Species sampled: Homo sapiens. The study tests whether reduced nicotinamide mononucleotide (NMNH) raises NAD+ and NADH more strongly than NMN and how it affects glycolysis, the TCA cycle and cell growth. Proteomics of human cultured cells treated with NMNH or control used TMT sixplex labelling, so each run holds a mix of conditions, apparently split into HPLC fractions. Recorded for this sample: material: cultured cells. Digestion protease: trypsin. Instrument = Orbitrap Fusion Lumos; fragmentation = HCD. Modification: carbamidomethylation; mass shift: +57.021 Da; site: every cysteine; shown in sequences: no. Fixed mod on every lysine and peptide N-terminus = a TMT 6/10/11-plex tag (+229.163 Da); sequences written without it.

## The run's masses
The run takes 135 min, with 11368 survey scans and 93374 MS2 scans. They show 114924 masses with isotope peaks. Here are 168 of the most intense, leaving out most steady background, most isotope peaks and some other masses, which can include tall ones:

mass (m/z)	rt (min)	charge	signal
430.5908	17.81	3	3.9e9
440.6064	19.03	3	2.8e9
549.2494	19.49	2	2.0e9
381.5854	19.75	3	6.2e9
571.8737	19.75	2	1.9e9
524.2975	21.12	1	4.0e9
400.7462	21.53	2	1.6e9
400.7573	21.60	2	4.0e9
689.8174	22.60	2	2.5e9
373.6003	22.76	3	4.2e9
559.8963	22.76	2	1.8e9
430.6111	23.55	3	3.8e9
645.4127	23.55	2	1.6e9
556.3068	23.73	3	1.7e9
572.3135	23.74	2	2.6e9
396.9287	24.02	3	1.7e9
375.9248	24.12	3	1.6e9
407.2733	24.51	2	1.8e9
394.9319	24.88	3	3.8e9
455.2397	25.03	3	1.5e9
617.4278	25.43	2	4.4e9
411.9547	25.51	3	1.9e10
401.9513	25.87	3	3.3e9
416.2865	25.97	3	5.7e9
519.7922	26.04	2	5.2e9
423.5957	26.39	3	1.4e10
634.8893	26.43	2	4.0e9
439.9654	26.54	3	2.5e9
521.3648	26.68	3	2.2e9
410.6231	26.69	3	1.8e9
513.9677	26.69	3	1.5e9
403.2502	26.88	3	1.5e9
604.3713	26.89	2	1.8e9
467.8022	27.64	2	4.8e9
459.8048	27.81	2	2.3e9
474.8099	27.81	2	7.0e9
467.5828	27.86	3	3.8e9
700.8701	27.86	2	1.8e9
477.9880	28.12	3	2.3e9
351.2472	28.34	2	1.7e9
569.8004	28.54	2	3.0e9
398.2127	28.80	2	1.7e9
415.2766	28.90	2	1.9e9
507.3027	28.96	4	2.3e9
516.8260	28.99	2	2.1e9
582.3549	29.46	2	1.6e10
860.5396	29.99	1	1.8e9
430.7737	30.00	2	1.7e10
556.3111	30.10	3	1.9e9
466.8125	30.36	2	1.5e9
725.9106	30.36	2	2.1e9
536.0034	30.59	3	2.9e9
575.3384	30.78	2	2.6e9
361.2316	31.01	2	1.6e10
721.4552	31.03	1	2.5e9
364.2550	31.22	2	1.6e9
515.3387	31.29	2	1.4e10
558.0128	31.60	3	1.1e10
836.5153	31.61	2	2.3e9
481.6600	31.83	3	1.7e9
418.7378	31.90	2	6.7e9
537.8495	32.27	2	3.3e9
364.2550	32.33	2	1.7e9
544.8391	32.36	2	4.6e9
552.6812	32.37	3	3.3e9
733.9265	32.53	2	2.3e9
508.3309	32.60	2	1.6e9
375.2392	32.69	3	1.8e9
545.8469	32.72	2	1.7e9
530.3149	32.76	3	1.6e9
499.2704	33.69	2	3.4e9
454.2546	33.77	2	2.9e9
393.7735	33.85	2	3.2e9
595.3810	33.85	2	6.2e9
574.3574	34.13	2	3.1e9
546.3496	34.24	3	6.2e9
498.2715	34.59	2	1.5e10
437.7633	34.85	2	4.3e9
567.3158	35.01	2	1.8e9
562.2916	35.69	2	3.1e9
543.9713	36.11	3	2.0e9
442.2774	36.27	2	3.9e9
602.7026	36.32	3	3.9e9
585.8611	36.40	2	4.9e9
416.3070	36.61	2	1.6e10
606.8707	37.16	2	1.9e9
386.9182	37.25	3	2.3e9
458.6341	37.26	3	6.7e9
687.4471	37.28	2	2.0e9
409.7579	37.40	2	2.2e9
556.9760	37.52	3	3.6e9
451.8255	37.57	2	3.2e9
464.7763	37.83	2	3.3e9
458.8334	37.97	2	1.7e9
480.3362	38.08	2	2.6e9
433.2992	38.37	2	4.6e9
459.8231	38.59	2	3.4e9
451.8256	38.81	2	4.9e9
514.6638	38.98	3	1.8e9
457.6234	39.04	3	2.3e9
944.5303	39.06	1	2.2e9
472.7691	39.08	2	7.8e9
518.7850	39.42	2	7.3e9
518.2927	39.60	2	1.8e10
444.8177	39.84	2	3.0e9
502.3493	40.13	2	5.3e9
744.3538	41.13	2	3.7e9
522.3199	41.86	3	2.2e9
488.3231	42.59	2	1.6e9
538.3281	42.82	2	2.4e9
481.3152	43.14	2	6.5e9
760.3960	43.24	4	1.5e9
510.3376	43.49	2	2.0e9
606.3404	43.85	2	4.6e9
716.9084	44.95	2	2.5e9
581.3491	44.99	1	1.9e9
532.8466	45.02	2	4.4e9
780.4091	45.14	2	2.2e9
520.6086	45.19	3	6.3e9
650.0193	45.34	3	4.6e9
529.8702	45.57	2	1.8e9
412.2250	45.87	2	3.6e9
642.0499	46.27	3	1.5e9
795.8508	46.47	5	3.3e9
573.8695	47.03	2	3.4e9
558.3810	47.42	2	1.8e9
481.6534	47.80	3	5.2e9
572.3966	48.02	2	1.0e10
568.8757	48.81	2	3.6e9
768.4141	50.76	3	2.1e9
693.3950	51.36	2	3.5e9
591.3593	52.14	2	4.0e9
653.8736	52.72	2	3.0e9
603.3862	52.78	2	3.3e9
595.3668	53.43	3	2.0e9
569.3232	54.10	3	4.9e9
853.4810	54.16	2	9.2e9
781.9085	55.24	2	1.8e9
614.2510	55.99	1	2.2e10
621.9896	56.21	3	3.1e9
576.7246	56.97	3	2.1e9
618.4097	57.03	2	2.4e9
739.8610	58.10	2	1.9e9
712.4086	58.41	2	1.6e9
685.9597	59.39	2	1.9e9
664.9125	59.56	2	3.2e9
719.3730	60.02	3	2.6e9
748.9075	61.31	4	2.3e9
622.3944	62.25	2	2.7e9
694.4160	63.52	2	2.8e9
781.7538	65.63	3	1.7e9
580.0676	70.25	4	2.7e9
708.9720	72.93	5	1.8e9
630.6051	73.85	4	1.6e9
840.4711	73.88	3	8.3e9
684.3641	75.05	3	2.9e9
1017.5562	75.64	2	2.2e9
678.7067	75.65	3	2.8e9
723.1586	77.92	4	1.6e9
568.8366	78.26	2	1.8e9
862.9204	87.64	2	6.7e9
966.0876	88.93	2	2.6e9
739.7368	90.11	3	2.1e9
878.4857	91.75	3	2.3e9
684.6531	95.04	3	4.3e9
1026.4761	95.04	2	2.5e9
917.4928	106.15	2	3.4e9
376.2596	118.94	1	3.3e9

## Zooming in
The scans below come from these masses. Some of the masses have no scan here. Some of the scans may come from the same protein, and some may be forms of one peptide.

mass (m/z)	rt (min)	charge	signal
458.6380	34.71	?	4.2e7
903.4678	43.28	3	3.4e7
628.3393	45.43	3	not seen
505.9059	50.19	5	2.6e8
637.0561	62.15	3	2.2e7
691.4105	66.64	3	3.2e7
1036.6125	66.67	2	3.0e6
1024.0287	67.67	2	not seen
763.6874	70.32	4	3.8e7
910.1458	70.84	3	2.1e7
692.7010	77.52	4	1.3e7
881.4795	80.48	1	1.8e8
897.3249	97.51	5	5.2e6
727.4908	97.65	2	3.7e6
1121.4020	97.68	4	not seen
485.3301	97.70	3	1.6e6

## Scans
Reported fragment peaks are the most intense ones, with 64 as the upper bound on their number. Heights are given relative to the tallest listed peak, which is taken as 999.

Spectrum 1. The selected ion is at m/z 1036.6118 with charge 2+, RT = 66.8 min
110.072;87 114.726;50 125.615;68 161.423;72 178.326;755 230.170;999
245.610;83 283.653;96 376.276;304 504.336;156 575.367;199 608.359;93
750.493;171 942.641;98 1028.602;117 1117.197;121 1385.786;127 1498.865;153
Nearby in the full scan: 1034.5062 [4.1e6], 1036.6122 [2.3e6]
Best candidate: YKFMELNLAQK
Assignment confidence: secure
Alternative assignments: n/a
From: Prefoldin subunit 3 (VBP1, P61758)
Assigned peaks: whole tag (230.170), y1 (376.276), y3 (575.367), b2 (750.493), y2 (504.336), b4 (1028.602)

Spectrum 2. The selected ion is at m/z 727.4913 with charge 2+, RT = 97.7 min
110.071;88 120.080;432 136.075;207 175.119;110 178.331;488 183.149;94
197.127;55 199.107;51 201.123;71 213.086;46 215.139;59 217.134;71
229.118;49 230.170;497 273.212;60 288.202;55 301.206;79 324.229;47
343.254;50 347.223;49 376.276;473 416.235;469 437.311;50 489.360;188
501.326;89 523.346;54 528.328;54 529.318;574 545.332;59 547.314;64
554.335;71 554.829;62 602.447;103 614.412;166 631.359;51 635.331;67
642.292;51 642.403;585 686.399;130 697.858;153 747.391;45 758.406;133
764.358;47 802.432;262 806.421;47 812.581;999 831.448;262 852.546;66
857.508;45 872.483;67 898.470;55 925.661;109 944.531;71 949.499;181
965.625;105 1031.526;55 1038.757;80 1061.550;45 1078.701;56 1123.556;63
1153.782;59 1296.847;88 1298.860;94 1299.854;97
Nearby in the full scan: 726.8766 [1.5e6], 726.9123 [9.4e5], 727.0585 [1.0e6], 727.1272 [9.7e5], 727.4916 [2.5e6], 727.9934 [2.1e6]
Best candidate: ADLIPLLLK
Assignment confidence: secure
Alternative assignments: n/a
From: Ankyrin repeat domain-containing protein 27 (ANKRD27, Q96NW4)
Assigned peaks: y5 (812.581), b4 (642.403), b3 (529.318), whole tag (230.170), y1 (376.276), b2 (416.235), y2 (489.360), a4 (614.412), y6 (925.661), b7 (965.625), y3 (602.447), a3 (501.326), y7 (1038.757), b1 (301.206), DL-CO internal (201.123), b6 (852.546), a1 (273.212), y8 (1153.782), b8 (1078.701), LIPL internal (437.311), DL internal (229.118), LIP internal (324.229)

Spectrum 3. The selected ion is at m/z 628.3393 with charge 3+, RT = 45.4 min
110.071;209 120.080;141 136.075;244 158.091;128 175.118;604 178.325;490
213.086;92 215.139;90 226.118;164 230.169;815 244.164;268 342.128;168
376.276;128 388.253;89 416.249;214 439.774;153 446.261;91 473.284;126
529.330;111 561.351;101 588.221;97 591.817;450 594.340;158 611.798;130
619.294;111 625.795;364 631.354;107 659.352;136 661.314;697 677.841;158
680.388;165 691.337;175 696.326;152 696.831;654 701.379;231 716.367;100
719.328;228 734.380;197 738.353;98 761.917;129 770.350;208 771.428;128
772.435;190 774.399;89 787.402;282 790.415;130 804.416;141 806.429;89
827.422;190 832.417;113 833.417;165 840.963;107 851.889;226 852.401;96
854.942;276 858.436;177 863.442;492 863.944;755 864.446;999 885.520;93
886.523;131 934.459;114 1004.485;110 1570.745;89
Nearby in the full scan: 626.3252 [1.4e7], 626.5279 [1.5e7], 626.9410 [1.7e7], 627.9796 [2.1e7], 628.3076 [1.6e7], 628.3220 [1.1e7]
Best candidate: WIGDKEATYGER
Assignment confidence: secure
Alternative assignments: n/a
From: Ribonucleoside-diphosphate reductase subunit M2 (RRM2, P31350)
Assigned peaks: whole tag (230.169), y1 (175.118), y8++ (591.817), b11++ (854.942), immonium Y (136.075), b4 (701.379), b1 (416.249), y11++ (734.380), b8++ (680.388), y10++ (677.841), b6++ (594.340), y6 (696.326), GDKE internal (659.352), b10++ (790.415), b9++ (761.917), y1-NH3 (158.091), b2 (529.330), a1 (388.253)

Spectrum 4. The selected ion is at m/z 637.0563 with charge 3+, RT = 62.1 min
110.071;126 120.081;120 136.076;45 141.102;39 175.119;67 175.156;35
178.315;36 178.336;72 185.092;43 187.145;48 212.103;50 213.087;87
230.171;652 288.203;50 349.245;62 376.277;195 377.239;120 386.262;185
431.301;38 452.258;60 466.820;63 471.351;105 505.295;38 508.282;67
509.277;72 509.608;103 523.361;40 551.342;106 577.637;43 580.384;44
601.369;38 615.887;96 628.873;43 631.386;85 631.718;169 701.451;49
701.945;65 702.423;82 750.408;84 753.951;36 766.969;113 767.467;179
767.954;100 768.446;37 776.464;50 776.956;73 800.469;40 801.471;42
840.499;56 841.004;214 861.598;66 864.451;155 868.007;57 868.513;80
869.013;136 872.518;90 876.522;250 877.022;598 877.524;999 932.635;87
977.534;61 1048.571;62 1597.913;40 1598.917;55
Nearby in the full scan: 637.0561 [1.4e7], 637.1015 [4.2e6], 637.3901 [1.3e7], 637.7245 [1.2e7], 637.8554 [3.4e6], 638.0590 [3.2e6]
Best candidate: FMELNLAQKK
Assignment confidence: secure
Alternative assignments: n/a
From: Prefoldin subunit 3 (VBP1, P61758)
Assigned peaks: whole tag (230.171), y1 (376.277), y9++ isotope (767.467), precursor-NH3+++ isotope (631.718), b5 (864.451), b1 (377.239), immonium F (120.081), y9++ (766.969), y4 (932.635), precursor-NH3+++ (631.386), b4 (750.408), b2 (508.282), y3 (861.598), y4++ (466.820), a1 (349.245), b7 (1048.571), b6 (977.534), y8++ (701.451), y6++ (580.384), y5++ (523.361), y3++ (431.301)

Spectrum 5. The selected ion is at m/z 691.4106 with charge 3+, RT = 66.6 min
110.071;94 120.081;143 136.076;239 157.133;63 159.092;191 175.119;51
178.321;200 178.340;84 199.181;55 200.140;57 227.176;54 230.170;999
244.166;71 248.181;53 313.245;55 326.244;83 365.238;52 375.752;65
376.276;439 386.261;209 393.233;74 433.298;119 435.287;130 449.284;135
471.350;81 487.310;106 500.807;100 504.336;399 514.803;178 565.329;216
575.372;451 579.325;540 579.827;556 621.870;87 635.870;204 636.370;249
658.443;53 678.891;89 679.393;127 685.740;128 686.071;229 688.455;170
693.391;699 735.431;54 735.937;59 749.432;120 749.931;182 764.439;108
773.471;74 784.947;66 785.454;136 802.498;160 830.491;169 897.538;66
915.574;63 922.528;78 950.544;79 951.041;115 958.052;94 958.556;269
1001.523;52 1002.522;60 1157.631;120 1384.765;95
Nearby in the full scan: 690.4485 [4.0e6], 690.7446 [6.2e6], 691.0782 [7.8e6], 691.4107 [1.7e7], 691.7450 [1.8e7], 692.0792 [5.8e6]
The same neutral mass as scan 1, at another charge and at about the same time. Recurring here: that scan's y1, y2 and y3.
Best candidate: YKFMELNLAQK
Assignment confidence: secure
Alternative assignments: n/a
From: Prefoldin subunit 3 (VBP1, P61758)
Assigned peaks: whole tag (230.170), y8-NH3++ (579.827), b5++ (579.325), y3 (575.372), y1 (376.276), y2 (504.336), KFM internal (636.370), immonium Y (136.076), precursor-NH3+++ isotope (686.071), b6++ (635.870), b8++ isotope (749.931), b4++ (514.803), y4 (688.455), y5 (802.498), immonium F (120.081), b3++ (449.284), precursor-NH3+++ (685.740), b8++ (749.432), b5 (1157.631), y2-NH3 (487.310), b7 (1384.765), b1 (393.233), b9++ (784.947), b2++ (375.752), y6 (915.574), a1 (365.238)

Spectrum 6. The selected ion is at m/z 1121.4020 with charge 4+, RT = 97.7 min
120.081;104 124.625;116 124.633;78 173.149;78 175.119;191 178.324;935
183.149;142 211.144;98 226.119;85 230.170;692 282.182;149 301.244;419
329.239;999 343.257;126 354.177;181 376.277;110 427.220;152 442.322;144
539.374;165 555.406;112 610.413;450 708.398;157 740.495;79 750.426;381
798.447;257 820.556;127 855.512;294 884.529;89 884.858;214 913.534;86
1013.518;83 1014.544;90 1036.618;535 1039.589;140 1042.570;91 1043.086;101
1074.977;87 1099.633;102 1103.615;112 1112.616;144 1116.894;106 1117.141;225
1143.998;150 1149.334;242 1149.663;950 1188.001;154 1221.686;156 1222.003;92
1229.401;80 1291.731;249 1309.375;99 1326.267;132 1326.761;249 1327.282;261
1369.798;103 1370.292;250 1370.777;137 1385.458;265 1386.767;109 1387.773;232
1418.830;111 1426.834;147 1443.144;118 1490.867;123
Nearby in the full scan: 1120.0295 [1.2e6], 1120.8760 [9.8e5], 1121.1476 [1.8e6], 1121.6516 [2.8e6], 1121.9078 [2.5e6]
Best candidate: VPLAPITDPQQLQLSPLKGLSLVDKENTPPALSGTR via the M+1 peak
Assignment confidence: uncertain
Alternative assignments: VPLAPITDPQQLQLSPLKGLSLVDKEN(+0.98)TPPALSGTR (outside chance); VPLAPITDPQQLQ(+0.98)LSPLKGLSLVDKENTPPALSGTR (outside chance)
From: Ribonucleoside-diphosphate reductase subunit M2 (RRM2, P31350), if the peptide is right
Assigned peaks for the first candidate: b1 (329.239), y28+++ isotope (1149.663), whole tag (230.170), b8 (1036.618), b4 (610.413), a1 (301.244), y12++ (750.426), y8 (798.447), y22++ isotope (1370.292), y21++ isotope (1326.761), y28+++ (1149.334), precursor-NH3++++ isotope (1117.141), y21+++ isotope (884.858), y1 (175.119), PQQ internal (354.177), b3 (539.374), PITD internal (427.220), PLA internal (282.182), y21++ (1326.267), b6 (820.556), precursor-NH3++++ (1116.894), y22++ (1369.798), y18++ (1042.570), y21+++ (884.529), y22+++ (913.534)

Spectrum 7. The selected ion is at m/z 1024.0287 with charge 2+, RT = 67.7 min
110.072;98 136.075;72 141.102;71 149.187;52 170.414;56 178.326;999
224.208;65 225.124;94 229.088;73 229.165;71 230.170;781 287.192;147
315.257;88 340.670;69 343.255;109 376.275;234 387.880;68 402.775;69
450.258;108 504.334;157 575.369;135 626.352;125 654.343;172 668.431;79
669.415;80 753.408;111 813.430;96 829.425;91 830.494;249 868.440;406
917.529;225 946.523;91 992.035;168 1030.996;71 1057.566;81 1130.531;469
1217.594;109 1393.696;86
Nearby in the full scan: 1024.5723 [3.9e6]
Best candidate: GYGFVDFDSPSAAQK
Assignment confidence: secure
Alternative assignments: n/a
From: RNA-binding motif, single-stranded-interacting protein 2 (RBMS2, Q15434)
Assigned peaks: whole tag (230.170), b8 (1130.531), b6 (868.440), y6 (830.494), y1 (376.275), y7 (917.529), b4 (654.343), y2 (504.334), b1 (287.192), y3 (575.369), a4 (626.352), b5 (753.408), b2 (450.258), y11 (1393.696), immonium Y (136.075)

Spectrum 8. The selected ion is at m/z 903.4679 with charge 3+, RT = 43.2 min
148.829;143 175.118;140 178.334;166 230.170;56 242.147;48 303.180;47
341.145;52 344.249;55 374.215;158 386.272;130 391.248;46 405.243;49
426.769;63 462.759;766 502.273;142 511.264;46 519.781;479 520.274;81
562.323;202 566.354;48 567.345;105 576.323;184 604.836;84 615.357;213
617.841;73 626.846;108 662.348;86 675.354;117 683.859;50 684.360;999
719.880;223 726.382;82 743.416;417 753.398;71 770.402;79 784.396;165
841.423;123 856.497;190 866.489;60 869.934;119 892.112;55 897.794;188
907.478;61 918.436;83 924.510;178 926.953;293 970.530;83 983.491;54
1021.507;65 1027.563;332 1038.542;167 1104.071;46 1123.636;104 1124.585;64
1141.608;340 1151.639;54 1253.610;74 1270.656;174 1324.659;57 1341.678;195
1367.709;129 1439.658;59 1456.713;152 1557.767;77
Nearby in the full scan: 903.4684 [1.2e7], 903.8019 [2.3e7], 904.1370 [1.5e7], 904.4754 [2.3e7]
Best candidate: RPTPQDNLTDAENGNIQLQAQR
Assignment confidence: secure
Alternative assignments: n/a
From: E3 ubiquitin-protein ligase NEDD4 (NEDD4, P46934)
Assigned peaks: b10++ (684.360), b6++ (462.759), b7++ (519.781), y6 (743.416), y10 (1141.608), y9 (1027.563), b15++ (926.953), b11++ (719.880), y5 (615.357), y12 (1341.678), y7 (856.497), precursor-NH3+++ (897.794), b8++ (576.323), b6 (924.510), y11 (1270.656), b7 (1038.542), b12++ (784.396), y3 (374.215), y13 (1456.713), y4 (502.273), y1 (175.118), b1 (386.272), b10 (1367.709), b13++ (841.423), b14++ (869.934), b10-H2O++ (675.354), b9++ (626.846), b3-NH3 (567.345), a8 (1123.636), y12-H2O++ (662.348), b15-NH3++ (918.436), y8 (970.530), y6-NH3 (726.382), y14 (1557.767), y11-NH3 (1253.610), b9-H2O++ (617.841), y10-NH3 (1124.585), b6-NH3 (907.478), y12-NH3 (1324.659), whole tag (230.170), b16++ (983.491), b8 (1151.639), PQD internal (341.145), b5++ (405.243), b3-H2O (566.354), y2 (303.180), b7-NH3++ (511.264), b18++ (1104.071)

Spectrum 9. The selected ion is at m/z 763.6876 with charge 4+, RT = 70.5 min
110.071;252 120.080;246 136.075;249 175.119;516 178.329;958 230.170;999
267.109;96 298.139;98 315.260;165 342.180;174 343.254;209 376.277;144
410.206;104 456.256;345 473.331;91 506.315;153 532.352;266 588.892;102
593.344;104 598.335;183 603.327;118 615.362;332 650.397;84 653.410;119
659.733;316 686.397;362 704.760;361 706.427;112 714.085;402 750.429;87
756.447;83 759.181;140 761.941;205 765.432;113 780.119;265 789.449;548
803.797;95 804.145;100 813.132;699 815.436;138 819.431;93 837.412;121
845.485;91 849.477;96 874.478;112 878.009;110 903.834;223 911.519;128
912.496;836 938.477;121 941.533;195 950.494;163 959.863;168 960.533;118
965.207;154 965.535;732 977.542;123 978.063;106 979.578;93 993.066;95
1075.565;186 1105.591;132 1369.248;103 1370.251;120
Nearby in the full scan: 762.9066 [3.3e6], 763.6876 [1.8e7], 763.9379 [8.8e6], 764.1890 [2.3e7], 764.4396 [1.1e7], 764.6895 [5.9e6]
Best candidate: IYSLKIECGPKYPEAPPFVR
Assignment confidence: secure
Alternative assignments: n/a
From: Ubiquitin-conjugating enzyme E2 variant 1 (UBE2V1, Q13404)
Assigned peaks: whole tag (230.170), y8 (912.496), b15+++ (813.132), b14+++ (789.449), y1 (175.119), b12+++ (714.085), y6 (686.397), y5 (615.362), b11+++ (659.733), b5++ (532.352), immonium Y (136.075), immonium F (120.080), y19+++ (903.834), b1 (343.254), b9++ (761.941), y9 (1075.565), y5-NH3 (598.335), PPF internal (342.180), b19+++ (959.863), a1 (315.260), b2 (506.315), precursor-H2O++++ (759.181), y7 (815.436), y14++ (938.477), b7++ (653.410), y11++ (765.432), b4 (706.427), b3 (593.344), b6++ (588.892), PEA internal (298.139), y18+++ (849.477), b16+++ (845.485), y11-H2O++ (756.447)

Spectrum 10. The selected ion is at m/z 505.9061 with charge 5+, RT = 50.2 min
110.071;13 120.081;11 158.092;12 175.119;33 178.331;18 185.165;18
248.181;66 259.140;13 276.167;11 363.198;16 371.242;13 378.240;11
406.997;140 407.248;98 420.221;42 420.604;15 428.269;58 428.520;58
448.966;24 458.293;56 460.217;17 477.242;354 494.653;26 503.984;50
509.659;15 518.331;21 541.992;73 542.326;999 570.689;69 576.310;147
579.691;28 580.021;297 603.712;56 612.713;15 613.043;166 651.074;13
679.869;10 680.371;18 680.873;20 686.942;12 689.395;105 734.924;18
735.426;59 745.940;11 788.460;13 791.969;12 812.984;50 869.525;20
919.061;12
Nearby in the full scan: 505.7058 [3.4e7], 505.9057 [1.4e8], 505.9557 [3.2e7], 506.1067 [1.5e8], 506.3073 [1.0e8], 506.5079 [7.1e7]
Best candidate: no reliable match

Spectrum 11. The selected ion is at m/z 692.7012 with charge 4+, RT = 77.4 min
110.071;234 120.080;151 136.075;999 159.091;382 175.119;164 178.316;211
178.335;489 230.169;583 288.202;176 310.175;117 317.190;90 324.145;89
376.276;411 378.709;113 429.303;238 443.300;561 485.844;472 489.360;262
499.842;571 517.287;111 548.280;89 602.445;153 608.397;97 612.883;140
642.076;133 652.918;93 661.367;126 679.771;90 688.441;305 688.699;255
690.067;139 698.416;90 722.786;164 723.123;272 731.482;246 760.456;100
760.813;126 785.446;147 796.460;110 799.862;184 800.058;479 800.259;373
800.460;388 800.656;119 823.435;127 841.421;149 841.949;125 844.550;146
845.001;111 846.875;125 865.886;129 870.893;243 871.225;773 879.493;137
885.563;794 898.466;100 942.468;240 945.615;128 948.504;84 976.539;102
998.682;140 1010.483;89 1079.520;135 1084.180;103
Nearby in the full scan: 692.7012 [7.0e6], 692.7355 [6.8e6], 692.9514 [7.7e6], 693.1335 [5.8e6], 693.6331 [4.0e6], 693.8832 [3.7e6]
Best candidate: LKGQIPEIKQTLEILK
Assignment confidence: secure
Alternative assignments: n/a
From: Prefoldin subunit 3 (VBP1, P61758)
Assigned peaks: y11++ (885.563), whole tag (230.169), b5++ (499.842), b4++ (443.300), y1 (376.276), precursor-NH3++++ (688.441), b13+++ isotope (723.123), y2 (489.360), y4 (731.482), b13+++ (722.786), y3 (602.445), b5 (998.682), b7++ (612.883), b11+++ (642.076), y6 (945.615), b10+++ (608.397), b12+++ (679.771)

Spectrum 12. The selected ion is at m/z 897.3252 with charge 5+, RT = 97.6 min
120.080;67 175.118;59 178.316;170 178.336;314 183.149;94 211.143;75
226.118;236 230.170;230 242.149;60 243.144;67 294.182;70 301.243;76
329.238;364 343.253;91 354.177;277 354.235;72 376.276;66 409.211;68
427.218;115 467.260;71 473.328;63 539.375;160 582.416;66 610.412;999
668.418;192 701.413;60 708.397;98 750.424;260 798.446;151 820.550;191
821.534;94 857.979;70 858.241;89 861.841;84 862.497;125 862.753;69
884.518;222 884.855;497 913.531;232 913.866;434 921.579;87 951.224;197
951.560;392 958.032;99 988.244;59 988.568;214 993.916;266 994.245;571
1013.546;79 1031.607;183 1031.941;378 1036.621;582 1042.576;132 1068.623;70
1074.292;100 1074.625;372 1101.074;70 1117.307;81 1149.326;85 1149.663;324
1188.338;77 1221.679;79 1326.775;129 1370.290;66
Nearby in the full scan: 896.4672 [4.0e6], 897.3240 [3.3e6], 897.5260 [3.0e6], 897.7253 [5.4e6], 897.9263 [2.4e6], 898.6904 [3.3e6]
Best candidate: VPLAPITDPQQLQLSPLKGLSLVDKENTPPALSGTR via the M+1 peak
Assignment confidence: probable
Alternative assignments: n/a
From: Ribonucleoside-diphosphate reductase subunit M2 (RRM2, P31350)
Assigned peaks: b4 (610.412), b8 (1036.621), y24+++ isotope (994.245), y21+++ isotope (884.855), y22+++ isotope (913.866), y23+++ isotope (951.560), y25+++ isotope (1031.941), y26+++ isotope (1074.625), b1 (329.238), y28+++ isotope (1149.663), PQQ internal (354.177), y24+++ (993.916), y12++ (750.424), y22+++ (913.531), whole tag (230.170), y21+++ (884.518), y23+++ (951.224), b6 (820.550), y25+++ (1031.607), b3 (539.375), y8 (798.446), y18++ (1042.576), PITD internal (427.218), y26+++ (1074.292), y28+++ (1149.326), y10 (1013.546), a1 (301.243), PQQL internal (467.260), a4 (582.416), y1 (175.118)

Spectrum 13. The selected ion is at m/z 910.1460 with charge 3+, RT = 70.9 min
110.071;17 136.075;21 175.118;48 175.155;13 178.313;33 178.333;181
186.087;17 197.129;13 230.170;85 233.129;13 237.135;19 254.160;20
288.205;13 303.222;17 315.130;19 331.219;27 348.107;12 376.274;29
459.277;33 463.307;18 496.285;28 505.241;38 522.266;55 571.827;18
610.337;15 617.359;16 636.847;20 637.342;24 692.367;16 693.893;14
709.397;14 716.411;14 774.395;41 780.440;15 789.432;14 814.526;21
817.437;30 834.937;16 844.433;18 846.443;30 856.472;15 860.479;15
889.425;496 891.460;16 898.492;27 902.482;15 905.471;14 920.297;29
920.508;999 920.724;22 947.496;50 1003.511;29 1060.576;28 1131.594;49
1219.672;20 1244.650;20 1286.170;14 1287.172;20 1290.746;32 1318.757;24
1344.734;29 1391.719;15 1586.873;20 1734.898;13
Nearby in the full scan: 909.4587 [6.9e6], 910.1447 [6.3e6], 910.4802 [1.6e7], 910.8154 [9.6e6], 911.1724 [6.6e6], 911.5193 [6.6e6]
Best candidate: TQWEDPRLENVAITGPAVPYSR
Assignment confidence: secure
Alternative assignments: n/a
From: E3 ubiquitin-protein ligase NEDD4 (NEDD4, P46934)
Assigned peaks: y17++ (920.508), b5 (889.425), whole tag (230.170), y4 (522.266), y9 (947.496), y11 (1131.594), y1 (175.118), b4 (774.395), y4-NH3 (505.241), b2 (459.277), y8 (846.443), y13 (1344.734), PRLE internal (496.285), y10 (1060.576), b1 (331.219), immonium Y (136.075), y15 (1586.873), PR internal (254.160), a1 (303.222), b13++ (891.460), y6 (692.367), b12++ (834.937), a3 (617.359), PRLENV internal (709.397), y7 (789.432), VP internal (197.129)

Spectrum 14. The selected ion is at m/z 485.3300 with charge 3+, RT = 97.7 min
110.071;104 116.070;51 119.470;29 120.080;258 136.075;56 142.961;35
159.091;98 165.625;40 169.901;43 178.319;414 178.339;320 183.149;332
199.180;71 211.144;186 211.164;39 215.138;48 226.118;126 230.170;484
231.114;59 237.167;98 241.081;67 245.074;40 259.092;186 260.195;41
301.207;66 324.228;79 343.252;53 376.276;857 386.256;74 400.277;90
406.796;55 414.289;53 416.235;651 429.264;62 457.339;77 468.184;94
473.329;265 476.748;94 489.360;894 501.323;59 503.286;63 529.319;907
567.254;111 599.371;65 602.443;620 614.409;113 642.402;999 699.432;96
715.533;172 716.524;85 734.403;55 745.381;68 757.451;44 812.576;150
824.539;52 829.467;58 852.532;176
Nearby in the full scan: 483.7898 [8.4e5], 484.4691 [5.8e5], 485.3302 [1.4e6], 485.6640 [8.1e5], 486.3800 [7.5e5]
The same neutral mass as scan 2, at another charge and at about the same time. The peaks in common include that scan's b2, b3, b4, b6, y1, y2, y3 and y5.
Best candidate: ADLIPLLLK
Assignment confidence: secure
Alternative assignments: n/a
From: Ankyrin repeat domain-containing protein 27 (ANKRD27, Q96NW4)
Assigned peaks: b4 (642.402), b3 (529.319), y2 (489.360), y1 (376.276), b2 (416.235), y3 (602.443), whole tag (230.170), IP-CO internal (183.149), IP internal (211.144), b6 (852.532), y4 (715.533), y5 (812.576), a4 (614.409), LIP internal (324.228), b1 (301.207), a3 (501.323), y5++ (406.796), a6 (824.539)

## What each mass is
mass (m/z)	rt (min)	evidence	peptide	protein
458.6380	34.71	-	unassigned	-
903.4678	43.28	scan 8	RPTPQDNLTDAENGNIQLQAQR	NEDD4
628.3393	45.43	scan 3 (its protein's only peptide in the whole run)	WIGDKEATYGER	RRM2 (rests on one peptide)
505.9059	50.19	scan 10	unassigned	-
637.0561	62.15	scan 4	FMELNLAQKK	VBP1
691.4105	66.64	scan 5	YKFMELNLAQK	VBP1
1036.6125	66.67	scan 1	YKFMELNLAQK	VBP1
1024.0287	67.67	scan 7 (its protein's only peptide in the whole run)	GYGFVDFDSPSAAQK	RBMS2 (rests on one peptide)
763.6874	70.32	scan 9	IYSLKIECGPKYPEAPPFVR	UBE2V1
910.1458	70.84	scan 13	TQWEDPRLENVAITGPAVPYSR	NEDD4
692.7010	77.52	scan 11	LKGQIPEIKQTLEILK	VBP1
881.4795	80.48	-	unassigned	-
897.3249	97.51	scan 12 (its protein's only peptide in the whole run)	VPLAPITDPQQLQLSPLKGLSLVDKENTPPALSGTR via the M+1 peak	RRM2 (rests on one peptide)
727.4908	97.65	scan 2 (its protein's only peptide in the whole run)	ADLIPLLLK	ANKRD27 (rests on one peptide)
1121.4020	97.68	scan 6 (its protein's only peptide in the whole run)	VPLAPITDPQQLQLSPLKGLSLVDKENTPPALSGTR via the M+1 peak (only a guess)	RRM2, if the peptide is right (rests on one peptide)
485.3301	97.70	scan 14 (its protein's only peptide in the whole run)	ADLIPLLLK	ANKRD27 (rests on one peptide)

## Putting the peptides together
- Scans 1, 4, 5 and 11: 3 peptides of Prefoldin subunit 3 (VBP1, P61758). These scans cover residues 60-71 and 74-89 of its 197 residues.
- Scans 3 and 12: 2 peptides of Ribonucleoside-diphosphate reductase subunit M2 (RRM2, P31350). These scans cover residues 6-41 and 213-224 of its 389 residues. Scan 6 may belong here too.
- Scans 8 and 13: 2 peptides of E3 ubiquitin-protein ligase NEDD4 (NEDD4, P46934). These scans cover residues 640-661 and 918-939 of its 1319 residues.